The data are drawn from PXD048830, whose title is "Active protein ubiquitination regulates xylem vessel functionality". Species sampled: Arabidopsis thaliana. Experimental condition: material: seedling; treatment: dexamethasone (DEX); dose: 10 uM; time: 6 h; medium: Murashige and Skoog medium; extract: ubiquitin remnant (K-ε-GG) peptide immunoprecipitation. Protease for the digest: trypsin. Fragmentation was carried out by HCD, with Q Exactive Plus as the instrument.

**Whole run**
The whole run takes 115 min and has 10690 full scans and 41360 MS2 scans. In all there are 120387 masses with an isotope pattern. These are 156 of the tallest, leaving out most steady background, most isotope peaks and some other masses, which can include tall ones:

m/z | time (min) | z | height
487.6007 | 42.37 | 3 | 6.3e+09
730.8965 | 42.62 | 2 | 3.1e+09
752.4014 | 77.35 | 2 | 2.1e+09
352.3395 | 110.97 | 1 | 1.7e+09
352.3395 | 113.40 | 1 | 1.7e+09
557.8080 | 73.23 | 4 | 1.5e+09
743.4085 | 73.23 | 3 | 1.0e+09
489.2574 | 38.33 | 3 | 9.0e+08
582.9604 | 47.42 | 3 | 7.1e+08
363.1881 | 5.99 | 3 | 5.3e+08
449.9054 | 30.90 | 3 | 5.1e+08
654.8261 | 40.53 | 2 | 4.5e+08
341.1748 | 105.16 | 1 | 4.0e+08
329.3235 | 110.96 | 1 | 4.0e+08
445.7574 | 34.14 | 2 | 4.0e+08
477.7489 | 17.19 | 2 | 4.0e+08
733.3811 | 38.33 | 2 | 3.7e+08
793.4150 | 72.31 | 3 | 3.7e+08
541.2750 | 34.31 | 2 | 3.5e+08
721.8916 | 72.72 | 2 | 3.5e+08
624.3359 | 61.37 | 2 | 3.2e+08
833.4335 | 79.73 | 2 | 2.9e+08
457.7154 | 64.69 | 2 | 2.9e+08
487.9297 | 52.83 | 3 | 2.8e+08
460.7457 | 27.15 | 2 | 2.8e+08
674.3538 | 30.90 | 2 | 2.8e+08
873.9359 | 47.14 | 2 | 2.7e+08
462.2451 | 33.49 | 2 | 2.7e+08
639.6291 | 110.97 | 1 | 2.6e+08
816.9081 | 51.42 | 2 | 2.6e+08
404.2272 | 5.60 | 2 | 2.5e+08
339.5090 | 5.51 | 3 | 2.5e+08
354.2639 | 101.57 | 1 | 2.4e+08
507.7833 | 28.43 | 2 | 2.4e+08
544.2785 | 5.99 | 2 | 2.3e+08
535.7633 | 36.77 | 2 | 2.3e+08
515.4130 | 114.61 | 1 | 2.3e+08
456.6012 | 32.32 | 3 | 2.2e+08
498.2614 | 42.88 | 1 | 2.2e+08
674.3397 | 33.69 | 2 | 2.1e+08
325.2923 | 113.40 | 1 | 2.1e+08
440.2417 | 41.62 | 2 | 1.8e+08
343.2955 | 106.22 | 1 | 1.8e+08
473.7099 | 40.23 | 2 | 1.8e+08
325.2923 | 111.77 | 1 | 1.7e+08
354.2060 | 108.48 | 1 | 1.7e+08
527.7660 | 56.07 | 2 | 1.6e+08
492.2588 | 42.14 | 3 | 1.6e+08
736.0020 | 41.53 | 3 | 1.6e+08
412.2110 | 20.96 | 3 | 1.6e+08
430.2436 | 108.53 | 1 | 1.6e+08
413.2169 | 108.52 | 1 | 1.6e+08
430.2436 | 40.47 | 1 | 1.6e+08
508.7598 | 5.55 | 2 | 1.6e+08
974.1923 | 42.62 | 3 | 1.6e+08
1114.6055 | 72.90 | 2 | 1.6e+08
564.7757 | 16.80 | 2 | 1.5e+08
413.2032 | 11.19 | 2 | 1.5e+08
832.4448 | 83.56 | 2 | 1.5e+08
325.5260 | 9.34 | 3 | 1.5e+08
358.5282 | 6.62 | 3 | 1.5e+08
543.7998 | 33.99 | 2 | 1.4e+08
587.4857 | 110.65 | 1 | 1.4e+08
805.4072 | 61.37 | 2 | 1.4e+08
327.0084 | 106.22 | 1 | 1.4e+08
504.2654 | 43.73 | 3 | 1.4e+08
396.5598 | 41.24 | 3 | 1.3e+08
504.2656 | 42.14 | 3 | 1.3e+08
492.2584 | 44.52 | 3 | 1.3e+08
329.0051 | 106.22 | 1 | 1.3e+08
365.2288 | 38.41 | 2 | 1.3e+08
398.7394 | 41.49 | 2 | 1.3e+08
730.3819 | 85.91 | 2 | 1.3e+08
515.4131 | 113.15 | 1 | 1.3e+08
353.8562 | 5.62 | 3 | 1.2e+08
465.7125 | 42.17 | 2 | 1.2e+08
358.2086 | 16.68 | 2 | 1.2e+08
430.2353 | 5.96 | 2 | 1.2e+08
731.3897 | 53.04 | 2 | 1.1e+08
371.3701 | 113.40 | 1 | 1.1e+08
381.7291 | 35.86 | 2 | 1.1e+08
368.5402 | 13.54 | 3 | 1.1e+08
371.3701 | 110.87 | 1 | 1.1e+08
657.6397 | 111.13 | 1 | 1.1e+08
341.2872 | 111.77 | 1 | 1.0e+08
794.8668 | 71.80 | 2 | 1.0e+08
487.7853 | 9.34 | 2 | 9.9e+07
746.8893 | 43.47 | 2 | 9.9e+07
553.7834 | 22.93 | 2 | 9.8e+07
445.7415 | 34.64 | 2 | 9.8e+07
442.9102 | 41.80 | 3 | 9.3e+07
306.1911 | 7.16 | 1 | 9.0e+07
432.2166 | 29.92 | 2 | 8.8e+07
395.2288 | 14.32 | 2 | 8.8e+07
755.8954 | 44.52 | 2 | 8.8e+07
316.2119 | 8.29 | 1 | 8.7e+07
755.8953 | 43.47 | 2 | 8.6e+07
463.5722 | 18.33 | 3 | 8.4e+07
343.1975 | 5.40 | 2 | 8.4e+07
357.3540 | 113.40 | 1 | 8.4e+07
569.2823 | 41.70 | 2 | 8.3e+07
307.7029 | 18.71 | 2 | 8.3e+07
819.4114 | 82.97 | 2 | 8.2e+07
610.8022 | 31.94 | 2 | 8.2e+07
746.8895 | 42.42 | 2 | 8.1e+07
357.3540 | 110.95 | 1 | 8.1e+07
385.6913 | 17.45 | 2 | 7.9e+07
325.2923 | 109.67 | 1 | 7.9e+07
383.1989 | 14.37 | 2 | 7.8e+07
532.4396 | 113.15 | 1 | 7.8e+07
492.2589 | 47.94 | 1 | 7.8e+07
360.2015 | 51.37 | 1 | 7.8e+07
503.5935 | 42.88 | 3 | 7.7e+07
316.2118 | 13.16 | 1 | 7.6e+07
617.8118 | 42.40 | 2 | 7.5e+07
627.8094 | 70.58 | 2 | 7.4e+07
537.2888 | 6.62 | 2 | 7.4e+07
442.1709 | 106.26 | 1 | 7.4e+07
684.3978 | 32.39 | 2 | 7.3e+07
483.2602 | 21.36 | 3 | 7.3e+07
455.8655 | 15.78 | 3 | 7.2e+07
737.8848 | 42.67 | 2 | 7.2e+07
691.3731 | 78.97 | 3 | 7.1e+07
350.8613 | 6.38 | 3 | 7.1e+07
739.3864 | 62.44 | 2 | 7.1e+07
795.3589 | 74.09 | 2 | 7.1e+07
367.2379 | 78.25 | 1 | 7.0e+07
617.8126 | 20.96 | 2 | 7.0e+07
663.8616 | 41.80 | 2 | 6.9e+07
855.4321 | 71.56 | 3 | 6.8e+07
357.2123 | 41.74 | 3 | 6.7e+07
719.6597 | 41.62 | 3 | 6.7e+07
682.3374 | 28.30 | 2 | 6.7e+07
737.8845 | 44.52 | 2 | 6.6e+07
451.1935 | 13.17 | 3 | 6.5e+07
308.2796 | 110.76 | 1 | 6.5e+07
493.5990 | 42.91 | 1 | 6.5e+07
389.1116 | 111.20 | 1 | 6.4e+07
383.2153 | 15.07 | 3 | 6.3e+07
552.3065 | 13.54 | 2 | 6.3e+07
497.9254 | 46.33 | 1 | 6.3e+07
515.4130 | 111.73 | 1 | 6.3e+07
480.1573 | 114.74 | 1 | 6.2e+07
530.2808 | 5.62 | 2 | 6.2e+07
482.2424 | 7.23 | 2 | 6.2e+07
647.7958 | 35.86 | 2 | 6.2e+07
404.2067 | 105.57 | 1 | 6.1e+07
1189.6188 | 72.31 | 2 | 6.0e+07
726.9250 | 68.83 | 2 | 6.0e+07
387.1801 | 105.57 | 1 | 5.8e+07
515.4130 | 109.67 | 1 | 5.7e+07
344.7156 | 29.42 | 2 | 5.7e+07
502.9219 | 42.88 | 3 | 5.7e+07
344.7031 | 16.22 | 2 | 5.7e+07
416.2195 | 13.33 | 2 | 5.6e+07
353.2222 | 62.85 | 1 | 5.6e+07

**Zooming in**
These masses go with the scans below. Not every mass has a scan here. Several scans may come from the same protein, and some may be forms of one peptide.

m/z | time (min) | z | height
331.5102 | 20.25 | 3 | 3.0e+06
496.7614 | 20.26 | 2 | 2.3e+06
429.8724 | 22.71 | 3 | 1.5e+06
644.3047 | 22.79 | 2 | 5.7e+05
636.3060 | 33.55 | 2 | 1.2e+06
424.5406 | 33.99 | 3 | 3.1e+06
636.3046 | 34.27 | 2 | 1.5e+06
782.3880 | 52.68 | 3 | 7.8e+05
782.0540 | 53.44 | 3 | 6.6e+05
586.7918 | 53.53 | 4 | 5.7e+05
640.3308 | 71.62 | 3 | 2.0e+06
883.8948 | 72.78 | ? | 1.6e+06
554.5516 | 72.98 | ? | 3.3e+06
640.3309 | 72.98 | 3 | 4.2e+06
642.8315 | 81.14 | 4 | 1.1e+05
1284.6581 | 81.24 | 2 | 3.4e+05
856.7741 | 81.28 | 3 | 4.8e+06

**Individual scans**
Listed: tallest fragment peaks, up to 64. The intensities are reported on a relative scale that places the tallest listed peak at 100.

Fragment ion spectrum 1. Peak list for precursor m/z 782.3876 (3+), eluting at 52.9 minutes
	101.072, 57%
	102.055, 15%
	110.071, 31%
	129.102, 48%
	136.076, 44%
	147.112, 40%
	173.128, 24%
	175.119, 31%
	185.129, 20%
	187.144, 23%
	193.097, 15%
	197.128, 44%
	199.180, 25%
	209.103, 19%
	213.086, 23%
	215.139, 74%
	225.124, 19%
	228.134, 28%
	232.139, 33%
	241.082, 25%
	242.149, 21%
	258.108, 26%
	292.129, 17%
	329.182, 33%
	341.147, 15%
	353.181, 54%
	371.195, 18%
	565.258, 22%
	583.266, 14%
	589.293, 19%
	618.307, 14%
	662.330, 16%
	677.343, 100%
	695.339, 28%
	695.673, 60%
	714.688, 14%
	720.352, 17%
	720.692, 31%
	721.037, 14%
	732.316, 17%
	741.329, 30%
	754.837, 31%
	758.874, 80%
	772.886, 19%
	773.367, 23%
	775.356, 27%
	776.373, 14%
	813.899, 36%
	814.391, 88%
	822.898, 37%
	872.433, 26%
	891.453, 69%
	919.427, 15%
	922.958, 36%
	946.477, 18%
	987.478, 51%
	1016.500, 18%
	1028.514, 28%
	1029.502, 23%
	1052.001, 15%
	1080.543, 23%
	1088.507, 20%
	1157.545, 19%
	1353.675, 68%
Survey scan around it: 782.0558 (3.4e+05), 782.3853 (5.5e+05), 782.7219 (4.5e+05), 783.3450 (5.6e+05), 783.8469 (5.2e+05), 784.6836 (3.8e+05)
What it could be:
1) ELQETVQYPVEHPEK[GG]FEK selected as M+1 [98%]
Protein: Cell division control protein 48 homolog A (CDC48A, P54609) (or a close relative)
Ions assigned: 101.07 = Q immonium | 102.06 = a1 | 110.07 = H immonium | 129.10 = y1-H2O | 136.08 = Y immonium | 147.11 = y1 | 197.13 = internal PV | 215.14 = a2 | 225.12 = b2-H2O | 228.13 = internal VQ | 242.15 = internal LQ | 258.11 = internal QE | 292.13 = internal QY | 329.18 = internal TVQ | 353.18 = b3-H2O | 371.20 = b3 | 583.27 = b5-H2O | 677.34 = y10²⁺ | 758.87 = y11²⁺ | 776.37 = precursor-NH3³⁺ | 813.90 = y12-H2O²⁺ | 814.39 = y12-NH3²⁺ | 822.90 = y12²⁺ | 872.43 = y13²⁺ | 891.45 = y6 | 922.96 = y14²⁺ | 987.48 = y15²⁺ | 1028.51 = y7 | 1088.51 = b9 | 1157.55 = y8 | 1353.68 = y10

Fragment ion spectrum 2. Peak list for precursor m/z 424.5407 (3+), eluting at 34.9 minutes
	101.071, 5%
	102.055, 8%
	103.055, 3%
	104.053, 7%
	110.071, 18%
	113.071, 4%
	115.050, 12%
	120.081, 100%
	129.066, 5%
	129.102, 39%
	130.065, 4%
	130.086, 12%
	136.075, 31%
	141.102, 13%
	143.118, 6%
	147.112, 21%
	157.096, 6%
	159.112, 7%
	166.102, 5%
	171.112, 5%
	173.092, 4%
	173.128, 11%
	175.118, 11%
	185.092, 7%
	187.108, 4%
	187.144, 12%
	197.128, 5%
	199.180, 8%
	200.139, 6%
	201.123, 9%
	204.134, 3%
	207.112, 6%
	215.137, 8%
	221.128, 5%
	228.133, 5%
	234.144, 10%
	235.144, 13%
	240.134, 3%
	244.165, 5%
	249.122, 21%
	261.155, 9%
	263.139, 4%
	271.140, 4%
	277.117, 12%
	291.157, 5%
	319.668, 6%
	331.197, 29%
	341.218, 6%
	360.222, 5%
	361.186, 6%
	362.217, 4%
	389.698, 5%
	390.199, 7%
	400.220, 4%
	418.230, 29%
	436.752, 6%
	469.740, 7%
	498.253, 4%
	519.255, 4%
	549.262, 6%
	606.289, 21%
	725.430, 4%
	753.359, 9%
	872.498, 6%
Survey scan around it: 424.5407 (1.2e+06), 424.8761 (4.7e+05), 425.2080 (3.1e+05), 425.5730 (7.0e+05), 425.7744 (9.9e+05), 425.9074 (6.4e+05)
What it could be:
1) FEK[GG]FGMSPSK [99%]
Protein: Cell division control protein 48 homolog A (CDC48A, P54609) (or a close relative)
Ions assigned: 102.06 = E immonium | 104.05 = M immonium | 120.08 = F immonium | 129.10 = y1-H2O | 130.09 = y1-NH3 | 147.11 = y1 | 157.10 = y3-H2O²⁺ | 166.10 = y3²⁺ | 185.09 = internal SP | 234.14 = y2 | 249.12 = a2 | 277.12 = b2 | 331.20 = y3 | 400.22 = y4-H2O | 418.23 = y4 | 498.25 = y8²⁺ | 519.26 = b3 | 606.29 = y6 | 753.36 = y7

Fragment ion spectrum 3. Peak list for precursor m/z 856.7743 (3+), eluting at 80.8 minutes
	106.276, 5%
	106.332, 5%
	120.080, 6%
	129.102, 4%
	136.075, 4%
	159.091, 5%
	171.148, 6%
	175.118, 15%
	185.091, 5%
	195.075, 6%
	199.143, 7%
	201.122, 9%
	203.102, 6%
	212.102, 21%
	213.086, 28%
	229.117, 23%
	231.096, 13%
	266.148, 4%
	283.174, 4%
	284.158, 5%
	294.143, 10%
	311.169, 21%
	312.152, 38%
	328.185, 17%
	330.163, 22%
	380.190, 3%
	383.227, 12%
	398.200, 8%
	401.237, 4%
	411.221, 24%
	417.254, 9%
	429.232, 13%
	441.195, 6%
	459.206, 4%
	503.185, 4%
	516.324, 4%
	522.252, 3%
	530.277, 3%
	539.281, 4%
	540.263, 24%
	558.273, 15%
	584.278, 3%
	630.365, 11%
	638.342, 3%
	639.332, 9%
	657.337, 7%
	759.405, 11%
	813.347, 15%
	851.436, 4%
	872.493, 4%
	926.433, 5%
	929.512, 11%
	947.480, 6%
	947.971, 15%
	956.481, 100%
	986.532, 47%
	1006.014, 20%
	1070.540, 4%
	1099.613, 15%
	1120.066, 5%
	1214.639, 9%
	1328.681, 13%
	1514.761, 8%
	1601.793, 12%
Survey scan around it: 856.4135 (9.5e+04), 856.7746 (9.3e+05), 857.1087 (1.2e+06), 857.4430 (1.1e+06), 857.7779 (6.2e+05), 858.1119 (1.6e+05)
What it could be:
1) ETVVEVPNVSWNDIGGLENVK[GG]R [99%]
Protein: Cell division control protein 48 homolog A (CDC48A, P54609)
Ions assigned: 159.09 = W immonium | 171.15 = internal VV-CO | 175.12 = y1 | 199.14 = internal VV | 201.12 = internal TV | 203.10 = a2 | 212.10 = internal PN | 213.09 = b2-H2O | 229.12 = internal VE | 231.10 = b2 | 311.17 = internal VPN | 312.15 = b3-H2O | 328.19 = internal VVE | 330.16 = b3 | 398.20 = internal PNVS | 401.24 = a4 | 411.22 = b4-H2O | 417.25 = y2 | 429.23 = b4 | 503.19 = internal SWND | 516.32 = y3 | 530.28 = a5 | 540.26 = b5-H2O | 558.27 = b5 | 584.28 = internal PNVSW | 630.37 = y4 | 639.33 = b6-H2O | 657.34 = b6 | 759.41 = y5 | 872.49 = y6 | 929.51 = y7 | 947.48 = y16-H2O²⁺ | 947.97 = y16-NH3²⁺ | 956.48 = y16²⁺ | 986.53 = y8 | 1006.01 = y17²⁺ | 1070.54 = y18²⁺ | 1099.61 = y9 | 1120.07 = y19²⁺ | 1214.64 = y10 | 1328.68 = y11 | 1514.76 = y12 | 1601.79 = y13

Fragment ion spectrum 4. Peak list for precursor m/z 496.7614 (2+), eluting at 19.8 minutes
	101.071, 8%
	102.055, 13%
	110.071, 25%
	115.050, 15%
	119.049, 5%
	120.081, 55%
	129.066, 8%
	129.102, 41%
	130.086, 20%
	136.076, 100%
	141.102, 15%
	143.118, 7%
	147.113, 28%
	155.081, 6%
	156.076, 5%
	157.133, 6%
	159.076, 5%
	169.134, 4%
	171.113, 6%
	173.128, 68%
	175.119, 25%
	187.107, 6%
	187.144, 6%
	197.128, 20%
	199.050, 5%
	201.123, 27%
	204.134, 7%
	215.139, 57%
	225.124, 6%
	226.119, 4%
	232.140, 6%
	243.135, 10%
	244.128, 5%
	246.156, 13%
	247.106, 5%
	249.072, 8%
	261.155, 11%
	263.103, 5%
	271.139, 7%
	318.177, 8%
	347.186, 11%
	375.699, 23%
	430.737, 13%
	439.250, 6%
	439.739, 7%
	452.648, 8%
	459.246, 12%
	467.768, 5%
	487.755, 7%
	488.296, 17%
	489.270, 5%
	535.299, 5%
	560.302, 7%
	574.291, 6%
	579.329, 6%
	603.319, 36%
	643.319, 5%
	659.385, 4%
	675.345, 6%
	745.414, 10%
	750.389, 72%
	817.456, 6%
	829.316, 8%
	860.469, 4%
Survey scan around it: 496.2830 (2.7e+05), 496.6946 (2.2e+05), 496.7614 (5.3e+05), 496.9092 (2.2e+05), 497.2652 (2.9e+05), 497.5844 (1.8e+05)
What it could be:
1) EIFDK[GG]AR [98%]
Protein: Cell division control protein 48 homolog A (CDC48A, P54609) (or a close relative)
Ions assigned: 102.06 = a1 | 120.08 = F immonium | 175.12 = y1 | 215.14 = a2 | 225.12 = b2-H2O | 243.14 = b2 | 246.16 = y2 | 375.70 = y5²⁺ | 487.76 = precursor-H2O²⁺ | 488.30 = y3 | 603.32 = y4 | 750.39 = y5

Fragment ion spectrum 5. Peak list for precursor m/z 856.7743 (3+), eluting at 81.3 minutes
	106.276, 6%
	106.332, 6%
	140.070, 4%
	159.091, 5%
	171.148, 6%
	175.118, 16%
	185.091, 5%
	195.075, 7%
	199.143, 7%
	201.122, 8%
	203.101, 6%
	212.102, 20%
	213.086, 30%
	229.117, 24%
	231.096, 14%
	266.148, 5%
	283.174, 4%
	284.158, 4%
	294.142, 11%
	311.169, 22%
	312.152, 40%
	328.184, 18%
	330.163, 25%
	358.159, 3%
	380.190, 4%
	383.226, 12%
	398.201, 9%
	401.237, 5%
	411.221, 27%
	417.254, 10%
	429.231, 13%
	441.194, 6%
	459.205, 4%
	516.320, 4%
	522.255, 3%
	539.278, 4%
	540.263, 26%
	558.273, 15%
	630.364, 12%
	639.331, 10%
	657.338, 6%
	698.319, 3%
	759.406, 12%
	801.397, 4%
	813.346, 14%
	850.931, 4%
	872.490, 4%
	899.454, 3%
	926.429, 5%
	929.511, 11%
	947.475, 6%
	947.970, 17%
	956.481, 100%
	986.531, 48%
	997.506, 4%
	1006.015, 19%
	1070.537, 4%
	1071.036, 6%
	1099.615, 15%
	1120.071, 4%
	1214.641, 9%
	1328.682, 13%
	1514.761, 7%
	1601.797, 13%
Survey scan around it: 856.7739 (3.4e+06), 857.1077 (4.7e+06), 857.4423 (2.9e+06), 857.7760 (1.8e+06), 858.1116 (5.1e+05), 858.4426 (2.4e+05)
Same precursor as scan 3. Shared peaks include that scan's y10, y11, y12, y13, y16²⁺, y17²⁺, y18²⁺ and y19²⁺.
What it could be:
1) ETVVEVPNVSWNDIGGLENVK[GG]R [99%]
Protein: Cell division control protein 48 homolog A (CDC48A, P54609)
Ions assigned: 159.09 = W immonium | 171.15 = internal VV-CO | 175.12 = y1 | 199.14 = internal VV | 201.12 = internal TV | 203.10 = a2 | 212.10 = internal PN | 213.09 = b2-H2O | 229.12 = internal VE | 231.10 = b2 | 311.17 = internal VPN | 312.15 = b3-H2O | 328.18 = internal VVE | 330.16 = b3 | 398.20 = internal PNVS | 401.24 = a4 | 411.22 = b4-H2O | 417.25 = y2 | 429.23 = b4 | 516.32 = y3 | 540.26 = b5-H2O | 558.27 = b5 | 630.36 = y4 | 639.33 = b6-H2O | 657.34 = b6 | 698.32 = internal PNVSWN | 759.41 = y5 | 801.40 = y13²⁺ | 850.93 = y14²⁺ | 872.49 = y6 | 929.51 = y7 | 947.48 = y16-H2O²⁺ | 947.97 = y16-NH3²⁺ | 956.48 = y16²⁺ | 986.53 = y8 | 997.51 = y17-NH3²⁺ | 1006.02 = y17²⁺ | 1070.54 = y18²⁺ | 1071.04 = y18²⁺ isotope | 1099.62 = y9 | 1120.07 = y19²⁺ | 1214.64 = y10 | 1328.68 = y11 | 1514.76 = y12 | 1601.80 = y13

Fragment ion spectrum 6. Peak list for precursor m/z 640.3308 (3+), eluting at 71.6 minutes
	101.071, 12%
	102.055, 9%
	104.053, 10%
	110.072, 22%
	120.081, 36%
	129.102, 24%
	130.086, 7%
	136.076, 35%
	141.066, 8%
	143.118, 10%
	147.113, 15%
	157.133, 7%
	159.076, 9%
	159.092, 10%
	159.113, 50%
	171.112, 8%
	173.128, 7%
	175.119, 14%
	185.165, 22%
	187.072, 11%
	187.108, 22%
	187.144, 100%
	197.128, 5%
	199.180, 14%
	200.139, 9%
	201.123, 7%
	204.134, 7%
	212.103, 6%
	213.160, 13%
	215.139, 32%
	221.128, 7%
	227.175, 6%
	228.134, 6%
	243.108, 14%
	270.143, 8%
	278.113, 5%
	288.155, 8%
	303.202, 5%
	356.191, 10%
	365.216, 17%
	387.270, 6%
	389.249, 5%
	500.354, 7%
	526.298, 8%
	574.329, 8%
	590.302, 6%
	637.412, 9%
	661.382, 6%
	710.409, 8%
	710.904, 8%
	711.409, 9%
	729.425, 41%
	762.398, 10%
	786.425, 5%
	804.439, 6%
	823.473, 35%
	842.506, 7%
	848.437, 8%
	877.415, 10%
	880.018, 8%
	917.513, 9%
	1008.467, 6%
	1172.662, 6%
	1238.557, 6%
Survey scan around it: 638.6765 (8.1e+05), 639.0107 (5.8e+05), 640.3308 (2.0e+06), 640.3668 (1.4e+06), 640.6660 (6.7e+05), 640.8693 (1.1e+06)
What it could be:
1) VLNQLLTEMDGMNAK[GG]K [90%]
Protein: Cell division control protein 48 homolog A (CDC48A, P54609) (or a close relative)
Ions assigned: 101.07 = Q immonium | 102.06 = E immonium | 104.05 = M immonium | 129.10 = y1-H2O | 130.09 = y1-NH3 | 147.11 = y1 | 185.17 = a2 | 213.16 = b2 | 389.25 = y2 | 574.33 = y4 | 762.40 = y6 | 877.42 = y7 | 1008.47 = y8 | 1238.56 = y10

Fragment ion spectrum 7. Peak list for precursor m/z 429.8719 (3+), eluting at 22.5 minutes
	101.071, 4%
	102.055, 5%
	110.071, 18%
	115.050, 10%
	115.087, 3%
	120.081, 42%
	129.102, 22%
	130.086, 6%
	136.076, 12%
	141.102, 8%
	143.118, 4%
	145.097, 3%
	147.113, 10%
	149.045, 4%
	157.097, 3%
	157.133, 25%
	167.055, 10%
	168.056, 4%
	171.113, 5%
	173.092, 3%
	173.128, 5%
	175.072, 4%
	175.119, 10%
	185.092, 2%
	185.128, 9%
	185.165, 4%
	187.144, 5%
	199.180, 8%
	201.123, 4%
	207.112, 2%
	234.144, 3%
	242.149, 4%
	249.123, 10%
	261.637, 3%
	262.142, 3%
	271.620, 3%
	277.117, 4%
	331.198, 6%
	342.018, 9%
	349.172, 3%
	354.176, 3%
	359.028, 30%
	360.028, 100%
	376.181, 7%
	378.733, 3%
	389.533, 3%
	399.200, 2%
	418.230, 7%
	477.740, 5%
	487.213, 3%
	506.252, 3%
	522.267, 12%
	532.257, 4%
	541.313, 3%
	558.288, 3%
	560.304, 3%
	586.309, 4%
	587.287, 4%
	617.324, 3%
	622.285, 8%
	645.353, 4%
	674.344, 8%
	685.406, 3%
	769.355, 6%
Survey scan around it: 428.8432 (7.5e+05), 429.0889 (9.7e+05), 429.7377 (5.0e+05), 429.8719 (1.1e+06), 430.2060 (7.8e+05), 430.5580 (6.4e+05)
Compared with scan 2, this peptide measures about 15.99 Da heavier. The peaks in common include that scan's b2, y1, y2, y3 and y4. Shifted by that mass, divided by the ion's charge: that scan's y6 to 622.29, y7 to 769.36, y8²⁺ to 506.25.
What it could be:
1) FEK[GG]FGM[Oxidation]SPSK [99%]
Protein: Cell division control protein 48 homolog A (CDC48A, P54609) (or a close relative)
Ions assigned: 102.06 = E immonium | 120.08 = F immonium | 129.10 = y1-H2O | 130.09 = y1-NH3 | 147.11 = y1 | 157.10 = y3-H2O²⁺ | 234.14 = y2 | 249.12 = a2 | 277.12 = b2 | 331.20 = y3 | 418.23 = y4 | 506.25 = y8²⁺ | 558.29 = y6-CH4SO | 622.29 = y6 | 769.36 = y7

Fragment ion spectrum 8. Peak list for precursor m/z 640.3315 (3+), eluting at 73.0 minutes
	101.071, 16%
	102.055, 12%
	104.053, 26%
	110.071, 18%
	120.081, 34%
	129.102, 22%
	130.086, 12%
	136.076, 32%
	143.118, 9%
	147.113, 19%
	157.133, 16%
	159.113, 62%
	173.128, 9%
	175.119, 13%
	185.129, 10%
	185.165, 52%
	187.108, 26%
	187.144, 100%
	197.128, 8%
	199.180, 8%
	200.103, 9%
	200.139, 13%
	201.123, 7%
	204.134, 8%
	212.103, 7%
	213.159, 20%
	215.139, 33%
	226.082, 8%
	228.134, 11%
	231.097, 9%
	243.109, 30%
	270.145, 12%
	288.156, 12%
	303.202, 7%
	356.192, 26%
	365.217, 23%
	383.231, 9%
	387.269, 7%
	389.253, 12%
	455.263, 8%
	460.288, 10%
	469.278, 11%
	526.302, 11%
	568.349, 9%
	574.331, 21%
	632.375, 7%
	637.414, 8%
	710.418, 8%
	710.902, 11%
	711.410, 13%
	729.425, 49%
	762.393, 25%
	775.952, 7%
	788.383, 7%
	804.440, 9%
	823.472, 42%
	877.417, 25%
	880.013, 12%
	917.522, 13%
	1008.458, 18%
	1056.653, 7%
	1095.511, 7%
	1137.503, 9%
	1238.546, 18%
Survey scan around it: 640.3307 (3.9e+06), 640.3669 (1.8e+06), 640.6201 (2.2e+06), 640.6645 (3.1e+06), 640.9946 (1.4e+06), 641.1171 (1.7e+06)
The same precursor as scan 6. The peaks in common include scan 6's b2, y1, y2, y4, y6, y7, y8 and y10.
What it could be:
1) VLNQLLTEMDGMNAK[GG]K [99%]
Protein: Cell division control protein 48 homolog A (CDC48A, P54609) (or a close relative)
Ions assigned: 101.07 = Q immonium | 102.06 = E immonium | 104.05 = M immonium | 129.10 = y1-H2O | 130.09 = y1-NH3 | 147.11 = y1 | 185.17 = a2 | 213.16 = b2 | 356.19 = internal LNQ | 389.25 = y2 | 455.26 = b4 | 460.29 = y3 | 469.28 = internal LNQL | 568.35 = b5 | 574.33 = y4 | 762.39 = y6 | 788.38 = y13-NH3²⁺ | 877.42 = y7 | 1008.46 = y8 | 1137.50 = y9 | 1238.55 = y10

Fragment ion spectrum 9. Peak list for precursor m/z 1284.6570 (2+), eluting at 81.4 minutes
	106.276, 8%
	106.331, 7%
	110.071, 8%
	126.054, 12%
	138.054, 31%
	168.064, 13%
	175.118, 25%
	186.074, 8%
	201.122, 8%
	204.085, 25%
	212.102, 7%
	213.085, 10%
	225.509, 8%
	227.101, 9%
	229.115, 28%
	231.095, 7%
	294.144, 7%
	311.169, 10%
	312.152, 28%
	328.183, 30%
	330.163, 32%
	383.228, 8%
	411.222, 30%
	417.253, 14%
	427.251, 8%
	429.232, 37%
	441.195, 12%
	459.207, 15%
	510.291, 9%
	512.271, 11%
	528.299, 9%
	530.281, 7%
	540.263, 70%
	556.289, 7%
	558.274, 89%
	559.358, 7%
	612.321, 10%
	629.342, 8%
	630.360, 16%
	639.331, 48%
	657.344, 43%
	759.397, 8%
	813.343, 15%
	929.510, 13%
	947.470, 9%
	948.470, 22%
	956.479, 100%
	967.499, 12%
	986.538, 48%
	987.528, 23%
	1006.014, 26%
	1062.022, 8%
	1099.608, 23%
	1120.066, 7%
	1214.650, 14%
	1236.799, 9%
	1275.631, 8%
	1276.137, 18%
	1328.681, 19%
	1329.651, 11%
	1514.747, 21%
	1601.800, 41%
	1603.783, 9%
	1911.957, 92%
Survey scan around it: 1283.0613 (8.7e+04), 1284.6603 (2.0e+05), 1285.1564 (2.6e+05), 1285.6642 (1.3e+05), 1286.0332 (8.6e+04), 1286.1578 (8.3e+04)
The same neutral mass as scan 3, in a different charge state. Shared peaks include scan 3's y9, y10, y11, y12, y13, y16²⁺, y17²⁺ and y19²⁺.
What it could be:
1) ETVVEVPNVSWNDIGGLENVK[GG]R [99%]
Protein: Cell division control protein 48 homolog A (CDC48A, P54609)
Ions assigned: 175.12 = y1 | 201.12 = internal TV | 212.10 = internal PN | 213.09 = b2-H2O | 229.12 = internal VE | 231.10 = b2 | 311.17 = internal VPN | 312.15 = b3-H2O | 328.18 = internal VVE | 330.16 = b3 | 411.22 = b4-H2O | 417.25 = y2 | 427.25 = internal VVEV | 429.23 = b4 | 530.28 = a5 | 540.26 = b5-H2O | 558.27 = b5 | 629.34 = a6 | 630.36 = y4 | 639.33 = b6-H2O | 657.34 = b6 | 759.40 = y5 | 929.51 = y7 | 947.47 = y16-H2O²⁺ | 956.48 = y16²⁺ | 967.50 = b9 | 986.54 = y8 | 1006.01 = y17²⁺ | 1062.02 = y18-NH3²⁺ | 1099.61 = y9 | 1120.07 = y19²⁺ | 1214.65 = y10 | 1275.63 = precursor-H2O²⁺ | 1276.14 = precursor-NH3²⁺ | 1328.68 = y11 | 1514.75 = y12 | 1601.80 = y13 | 1911.96 = y16

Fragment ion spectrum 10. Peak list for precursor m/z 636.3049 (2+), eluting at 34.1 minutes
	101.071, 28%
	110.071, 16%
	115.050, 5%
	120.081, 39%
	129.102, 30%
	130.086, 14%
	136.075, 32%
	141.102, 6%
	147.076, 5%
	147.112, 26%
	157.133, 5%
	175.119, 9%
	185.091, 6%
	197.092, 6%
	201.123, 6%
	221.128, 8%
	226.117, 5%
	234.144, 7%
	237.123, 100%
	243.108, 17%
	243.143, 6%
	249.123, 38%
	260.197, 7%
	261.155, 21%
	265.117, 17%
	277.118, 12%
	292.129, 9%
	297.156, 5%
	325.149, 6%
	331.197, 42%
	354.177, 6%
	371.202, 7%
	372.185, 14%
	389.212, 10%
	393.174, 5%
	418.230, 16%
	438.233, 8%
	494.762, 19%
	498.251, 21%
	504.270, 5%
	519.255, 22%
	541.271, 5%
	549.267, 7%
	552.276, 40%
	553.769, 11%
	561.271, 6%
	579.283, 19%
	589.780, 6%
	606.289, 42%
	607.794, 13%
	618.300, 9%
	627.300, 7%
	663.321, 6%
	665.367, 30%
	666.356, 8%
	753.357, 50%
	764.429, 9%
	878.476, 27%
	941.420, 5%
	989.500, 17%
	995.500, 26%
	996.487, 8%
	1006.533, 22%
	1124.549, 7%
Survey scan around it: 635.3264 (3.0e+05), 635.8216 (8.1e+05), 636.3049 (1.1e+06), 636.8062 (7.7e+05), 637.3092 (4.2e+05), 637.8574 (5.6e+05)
The same neutral mass as scan 2, in a different charge state. Recurring here: scan 2's b3, y1, y2, y3, y4, y6, y7 and y8²⁺.
What it could be:
1) FEK[GG]FGMSPSK [90%]
Protein: Cell division control protein 48 homolog A (CDC48A, P54609) (or a close relative)
Ions assigned: 120.08 = F immonium | 129.10 = y1-H2O | 130.09 = y1-NH3 | 147.11 = y1 | 234.14 = y2 | 249.12 = a2 | 277.12 = b2 | 331.20 = y3 | 418.23 = y4 | 498.25 = y8²⁺ | 519.26 = b3 | 549.27 = y5 | 553.77 = y9-H2O²⁺ | 606.29 = y6 | 627.30 = precursor-H2O²⁺ | 753.36 = y7 | 941.42 = b7 | 995.50 = y8 | 1124.55 = y9
Probable second peptide in the scan: TYQNVIYQNK/2 at m/z 635.82, with 261.16 = y2 | 265.12 = b2 | 389.21 = y3 | 393.17 = b3 | 552.28 = y4 | 764.43 = y6 | 878.48 = y7 | 1006.53 = y8

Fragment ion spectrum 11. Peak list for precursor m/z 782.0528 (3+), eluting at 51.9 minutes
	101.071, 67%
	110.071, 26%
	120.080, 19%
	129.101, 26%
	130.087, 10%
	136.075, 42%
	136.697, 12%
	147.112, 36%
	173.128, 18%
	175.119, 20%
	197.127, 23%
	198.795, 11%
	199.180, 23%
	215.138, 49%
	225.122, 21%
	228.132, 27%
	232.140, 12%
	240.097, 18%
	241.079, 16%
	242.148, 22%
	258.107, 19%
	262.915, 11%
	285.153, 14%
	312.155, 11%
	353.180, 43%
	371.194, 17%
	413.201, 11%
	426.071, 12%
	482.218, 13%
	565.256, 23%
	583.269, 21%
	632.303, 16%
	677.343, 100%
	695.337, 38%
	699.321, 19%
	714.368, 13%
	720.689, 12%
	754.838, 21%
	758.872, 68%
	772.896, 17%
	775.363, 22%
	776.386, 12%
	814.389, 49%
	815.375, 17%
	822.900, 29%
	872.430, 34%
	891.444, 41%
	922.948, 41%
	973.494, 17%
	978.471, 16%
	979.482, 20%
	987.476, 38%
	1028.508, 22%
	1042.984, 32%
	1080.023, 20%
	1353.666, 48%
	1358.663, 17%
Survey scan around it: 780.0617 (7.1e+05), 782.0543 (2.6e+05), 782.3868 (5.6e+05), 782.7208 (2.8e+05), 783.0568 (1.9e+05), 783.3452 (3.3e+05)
What it could be:
1) ELQETVQYPVEHPEK[GG]FEK [98%]
Protein: Cell division control protein 48 homolog A (CDC48A, P54609) (or a close relative)
Ions assigned: 101.07 = Q immonium | 110.07 = H immonium | 120.08 = F immonium | 129.10 = y1-H2O | 130.09 = y1-NH3 | 136.08 = Y immonium | 147.11 = y1 | 197.13 = internal PV | 215.14 = a2 | 225.12 = b2-H2O | 228.13 = internal VQ | 240.10 = internal QE-H2O | 242.15 = internal LQ | 258.11 = internal QE | 353.18 = b3-H2O | 371.19 = b3 | 482.22 = b4-H2O | 583.27 = b5-H2O | 677.34 = y10²⁺ | 758.87 = y11²⁺ | 776.39 = precursor-NH3³⁺ | 814.39 = y12-NH3²⁺ | 822.90 = y12²⁺ | 872.43 = y13²⁺ | 891.44 = y6 | 922.95 = y14²⁺ | 978.47 = y15-H2O²⁺ | 987.48 = y15²⁺ | 1028.51 = y7 | 1042.98 = y16-NH3²⁺ | 1353.67 = y10

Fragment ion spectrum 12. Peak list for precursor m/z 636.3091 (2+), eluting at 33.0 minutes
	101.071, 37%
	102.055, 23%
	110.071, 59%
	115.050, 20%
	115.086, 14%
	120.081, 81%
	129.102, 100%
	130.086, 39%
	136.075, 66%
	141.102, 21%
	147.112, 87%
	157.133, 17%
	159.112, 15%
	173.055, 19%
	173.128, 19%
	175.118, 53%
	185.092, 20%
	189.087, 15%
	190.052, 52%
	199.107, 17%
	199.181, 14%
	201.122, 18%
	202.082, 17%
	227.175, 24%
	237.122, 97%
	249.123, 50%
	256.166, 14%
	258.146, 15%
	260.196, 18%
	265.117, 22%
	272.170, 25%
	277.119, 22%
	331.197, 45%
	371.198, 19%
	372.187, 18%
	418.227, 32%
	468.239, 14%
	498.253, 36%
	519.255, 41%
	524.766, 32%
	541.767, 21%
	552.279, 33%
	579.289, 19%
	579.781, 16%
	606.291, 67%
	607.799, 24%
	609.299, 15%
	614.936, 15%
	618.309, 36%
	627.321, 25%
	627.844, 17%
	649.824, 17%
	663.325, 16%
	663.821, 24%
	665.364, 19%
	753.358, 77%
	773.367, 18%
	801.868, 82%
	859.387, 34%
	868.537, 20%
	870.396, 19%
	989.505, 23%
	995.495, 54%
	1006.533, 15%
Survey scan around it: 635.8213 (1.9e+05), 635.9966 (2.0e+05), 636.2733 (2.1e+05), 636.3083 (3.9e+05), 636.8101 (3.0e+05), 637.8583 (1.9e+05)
Same neutral mass as scan 2, in a different charge state, but 2 min earlier. The peaks in common include that scan's b2, b3, y1, y3, y4, y6, y7 and y8²⁺.
What it could be:
1) FEK[GG]FGMSPSK [99%]
Protein: Cell division control protein 48 homolog A (CDC48A, P54609) (or a close relative)
Ions assigned: 102.06 = E immonium | 120.08 = F immonium | 129.10 = y1-H2O | 130.09 = y1-NH3 | 147.11 = y1 | 249.12 = a2 | 277.12 = b2 | 331.20 = y3 | 418.23 = y4 | 498.25 = y8²⁺ | 519.26 = b3 | 606.29 = y6 | 753.36 = y7 | 995.50 = y8

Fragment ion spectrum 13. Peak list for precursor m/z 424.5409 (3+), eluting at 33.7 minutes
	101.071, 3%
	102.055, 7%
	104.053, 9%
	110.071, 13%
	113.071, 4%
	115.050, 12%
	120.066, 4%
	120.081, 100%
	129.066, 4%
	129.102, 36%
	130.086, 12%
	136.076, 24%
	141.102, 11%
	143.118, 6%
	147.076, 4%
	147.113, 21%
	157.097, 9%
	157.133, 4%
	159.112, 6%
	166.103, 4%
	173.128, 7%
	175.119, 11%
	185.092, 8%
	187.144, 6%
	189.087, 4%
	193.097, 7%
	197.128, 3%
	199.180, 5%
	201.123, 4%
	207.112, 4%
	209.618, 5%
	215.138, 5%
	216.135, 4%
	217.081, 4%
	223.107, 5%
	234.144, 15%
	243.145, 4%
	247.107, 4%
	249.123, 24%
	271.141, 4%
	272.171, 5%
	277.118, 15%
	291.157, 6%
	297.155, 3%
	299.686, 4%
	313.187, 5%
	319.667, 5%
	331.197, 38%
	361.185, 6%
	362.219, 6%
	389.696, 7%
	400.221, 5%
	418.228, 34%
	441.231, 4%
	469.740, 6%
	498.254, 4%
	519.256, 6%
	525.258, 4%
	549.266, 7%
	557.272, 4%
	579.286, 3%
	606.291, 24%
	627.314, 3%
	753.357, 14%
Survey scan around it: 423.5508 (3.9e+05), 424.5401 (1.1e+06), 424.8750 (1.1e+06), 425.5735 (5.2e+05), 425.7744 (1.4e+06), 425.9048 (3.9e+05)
Same precursor as scan 2. Shared peaks include scan 2's y1, y2, y3, y3²⁺, y4, y6, y7 and y8²⁺.
What it could be:
1) FEK[GG]FGMSPSK [99%]
Protein: Cell division control protein 48 homolog A (CDC48A, P54609) (or a close relative)
Ions assigned: 102.06 = E immonium | 104.05 = M immonium | 120.08 = F immonium | 129.10 = y1-H2O | 130.09 = y1-NH3 | 147.11 = y1 | 157.10 = y3-H2O²⁺ | 166.10 = y3²⁺ | 185.09 = internal SP | 209.62 = y4²⁺ | 216.14 = y2-H2O | 234.14 = y2 | 249.12 = a2 | 277.12 = b2 | 313.19 = y3-H2O | 331.20 = y3 | 400.22 = y4-H2O | 418.23 = y4 | 498.25 = y8²⁺ | 519.26 = b3 | 549.27 = y5 | 606.29 = y6 | 753.36 = y7

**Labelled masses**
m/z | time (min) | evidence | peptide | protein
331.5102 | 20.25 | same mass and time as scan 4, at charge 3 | EIFDK[GG]AR | CDC48A (or a close relative)
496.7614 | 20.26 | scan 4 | EIFDK[GG]AR | CDC48A (or a close relative)
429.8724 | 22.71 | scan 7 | FEK[GG]FGM[Oxidation]SPSK | CDC48A (or a close relative)
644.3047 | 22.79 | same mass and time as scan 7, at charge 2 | FEK[GG]FGM[Oxidation]SPSK | CDC48A (or a close relative)
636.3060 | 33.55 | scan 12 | FEK[GG]FGMSPSK | CDC48A (or a close relative)
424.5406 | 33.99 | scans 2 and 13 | FEK[GG]FGMSPSK | CDC48A (or a close relative)
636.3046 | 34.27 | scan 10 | FEK[GG]FGMSPSK | CDC48A (or a close relative)
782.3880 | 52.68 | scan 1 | ELQETVQYPVEHPEK[GG]FEK selected as M+1 | CDC48A (or a close relative)
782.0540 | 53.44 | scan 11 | ELQETVQYPVEHPEK[GG]FEK | CDC48A (or a close relative)
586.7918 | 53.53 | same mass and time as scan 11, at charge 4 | ELQETVQYPVEHPEK[GG]FEK | CDC48A (or a close relative)
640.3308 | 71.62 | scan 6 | VLNQLLTEMDGMNAK[GG]K | CDC48A (or a close relative)
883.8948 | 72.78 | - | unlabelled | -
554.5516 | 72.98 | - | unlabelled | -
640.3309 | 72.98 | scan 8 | VLNQLLTEMDGMNAK[GG]K | CDC48A (or a close relative)
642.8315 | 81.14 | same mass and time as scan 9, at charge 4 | ETVVEVPNVSWNDIGGLENVK[GG]R | CDC48A
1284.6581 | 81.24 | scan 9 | ETVVEVPNVSWNDIGGLENVK[GG]R | CDC48A
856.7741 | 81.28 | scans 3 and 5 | ETVVEVPNVSWNDIGGLENVK[GG]R | CDC48A

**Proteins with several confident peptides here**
- Scans 1, 2, 3, 4, 5, 6, 7, 8, 9, 10, 11, 12 and 13: 5 peptides of Cell division control protein 48 homolog A (CDC48A, P54609). These scans cover residues 469-515, 564-570 and 604-619 of its 809 residues. 4 of the peptides could also come from a close relative.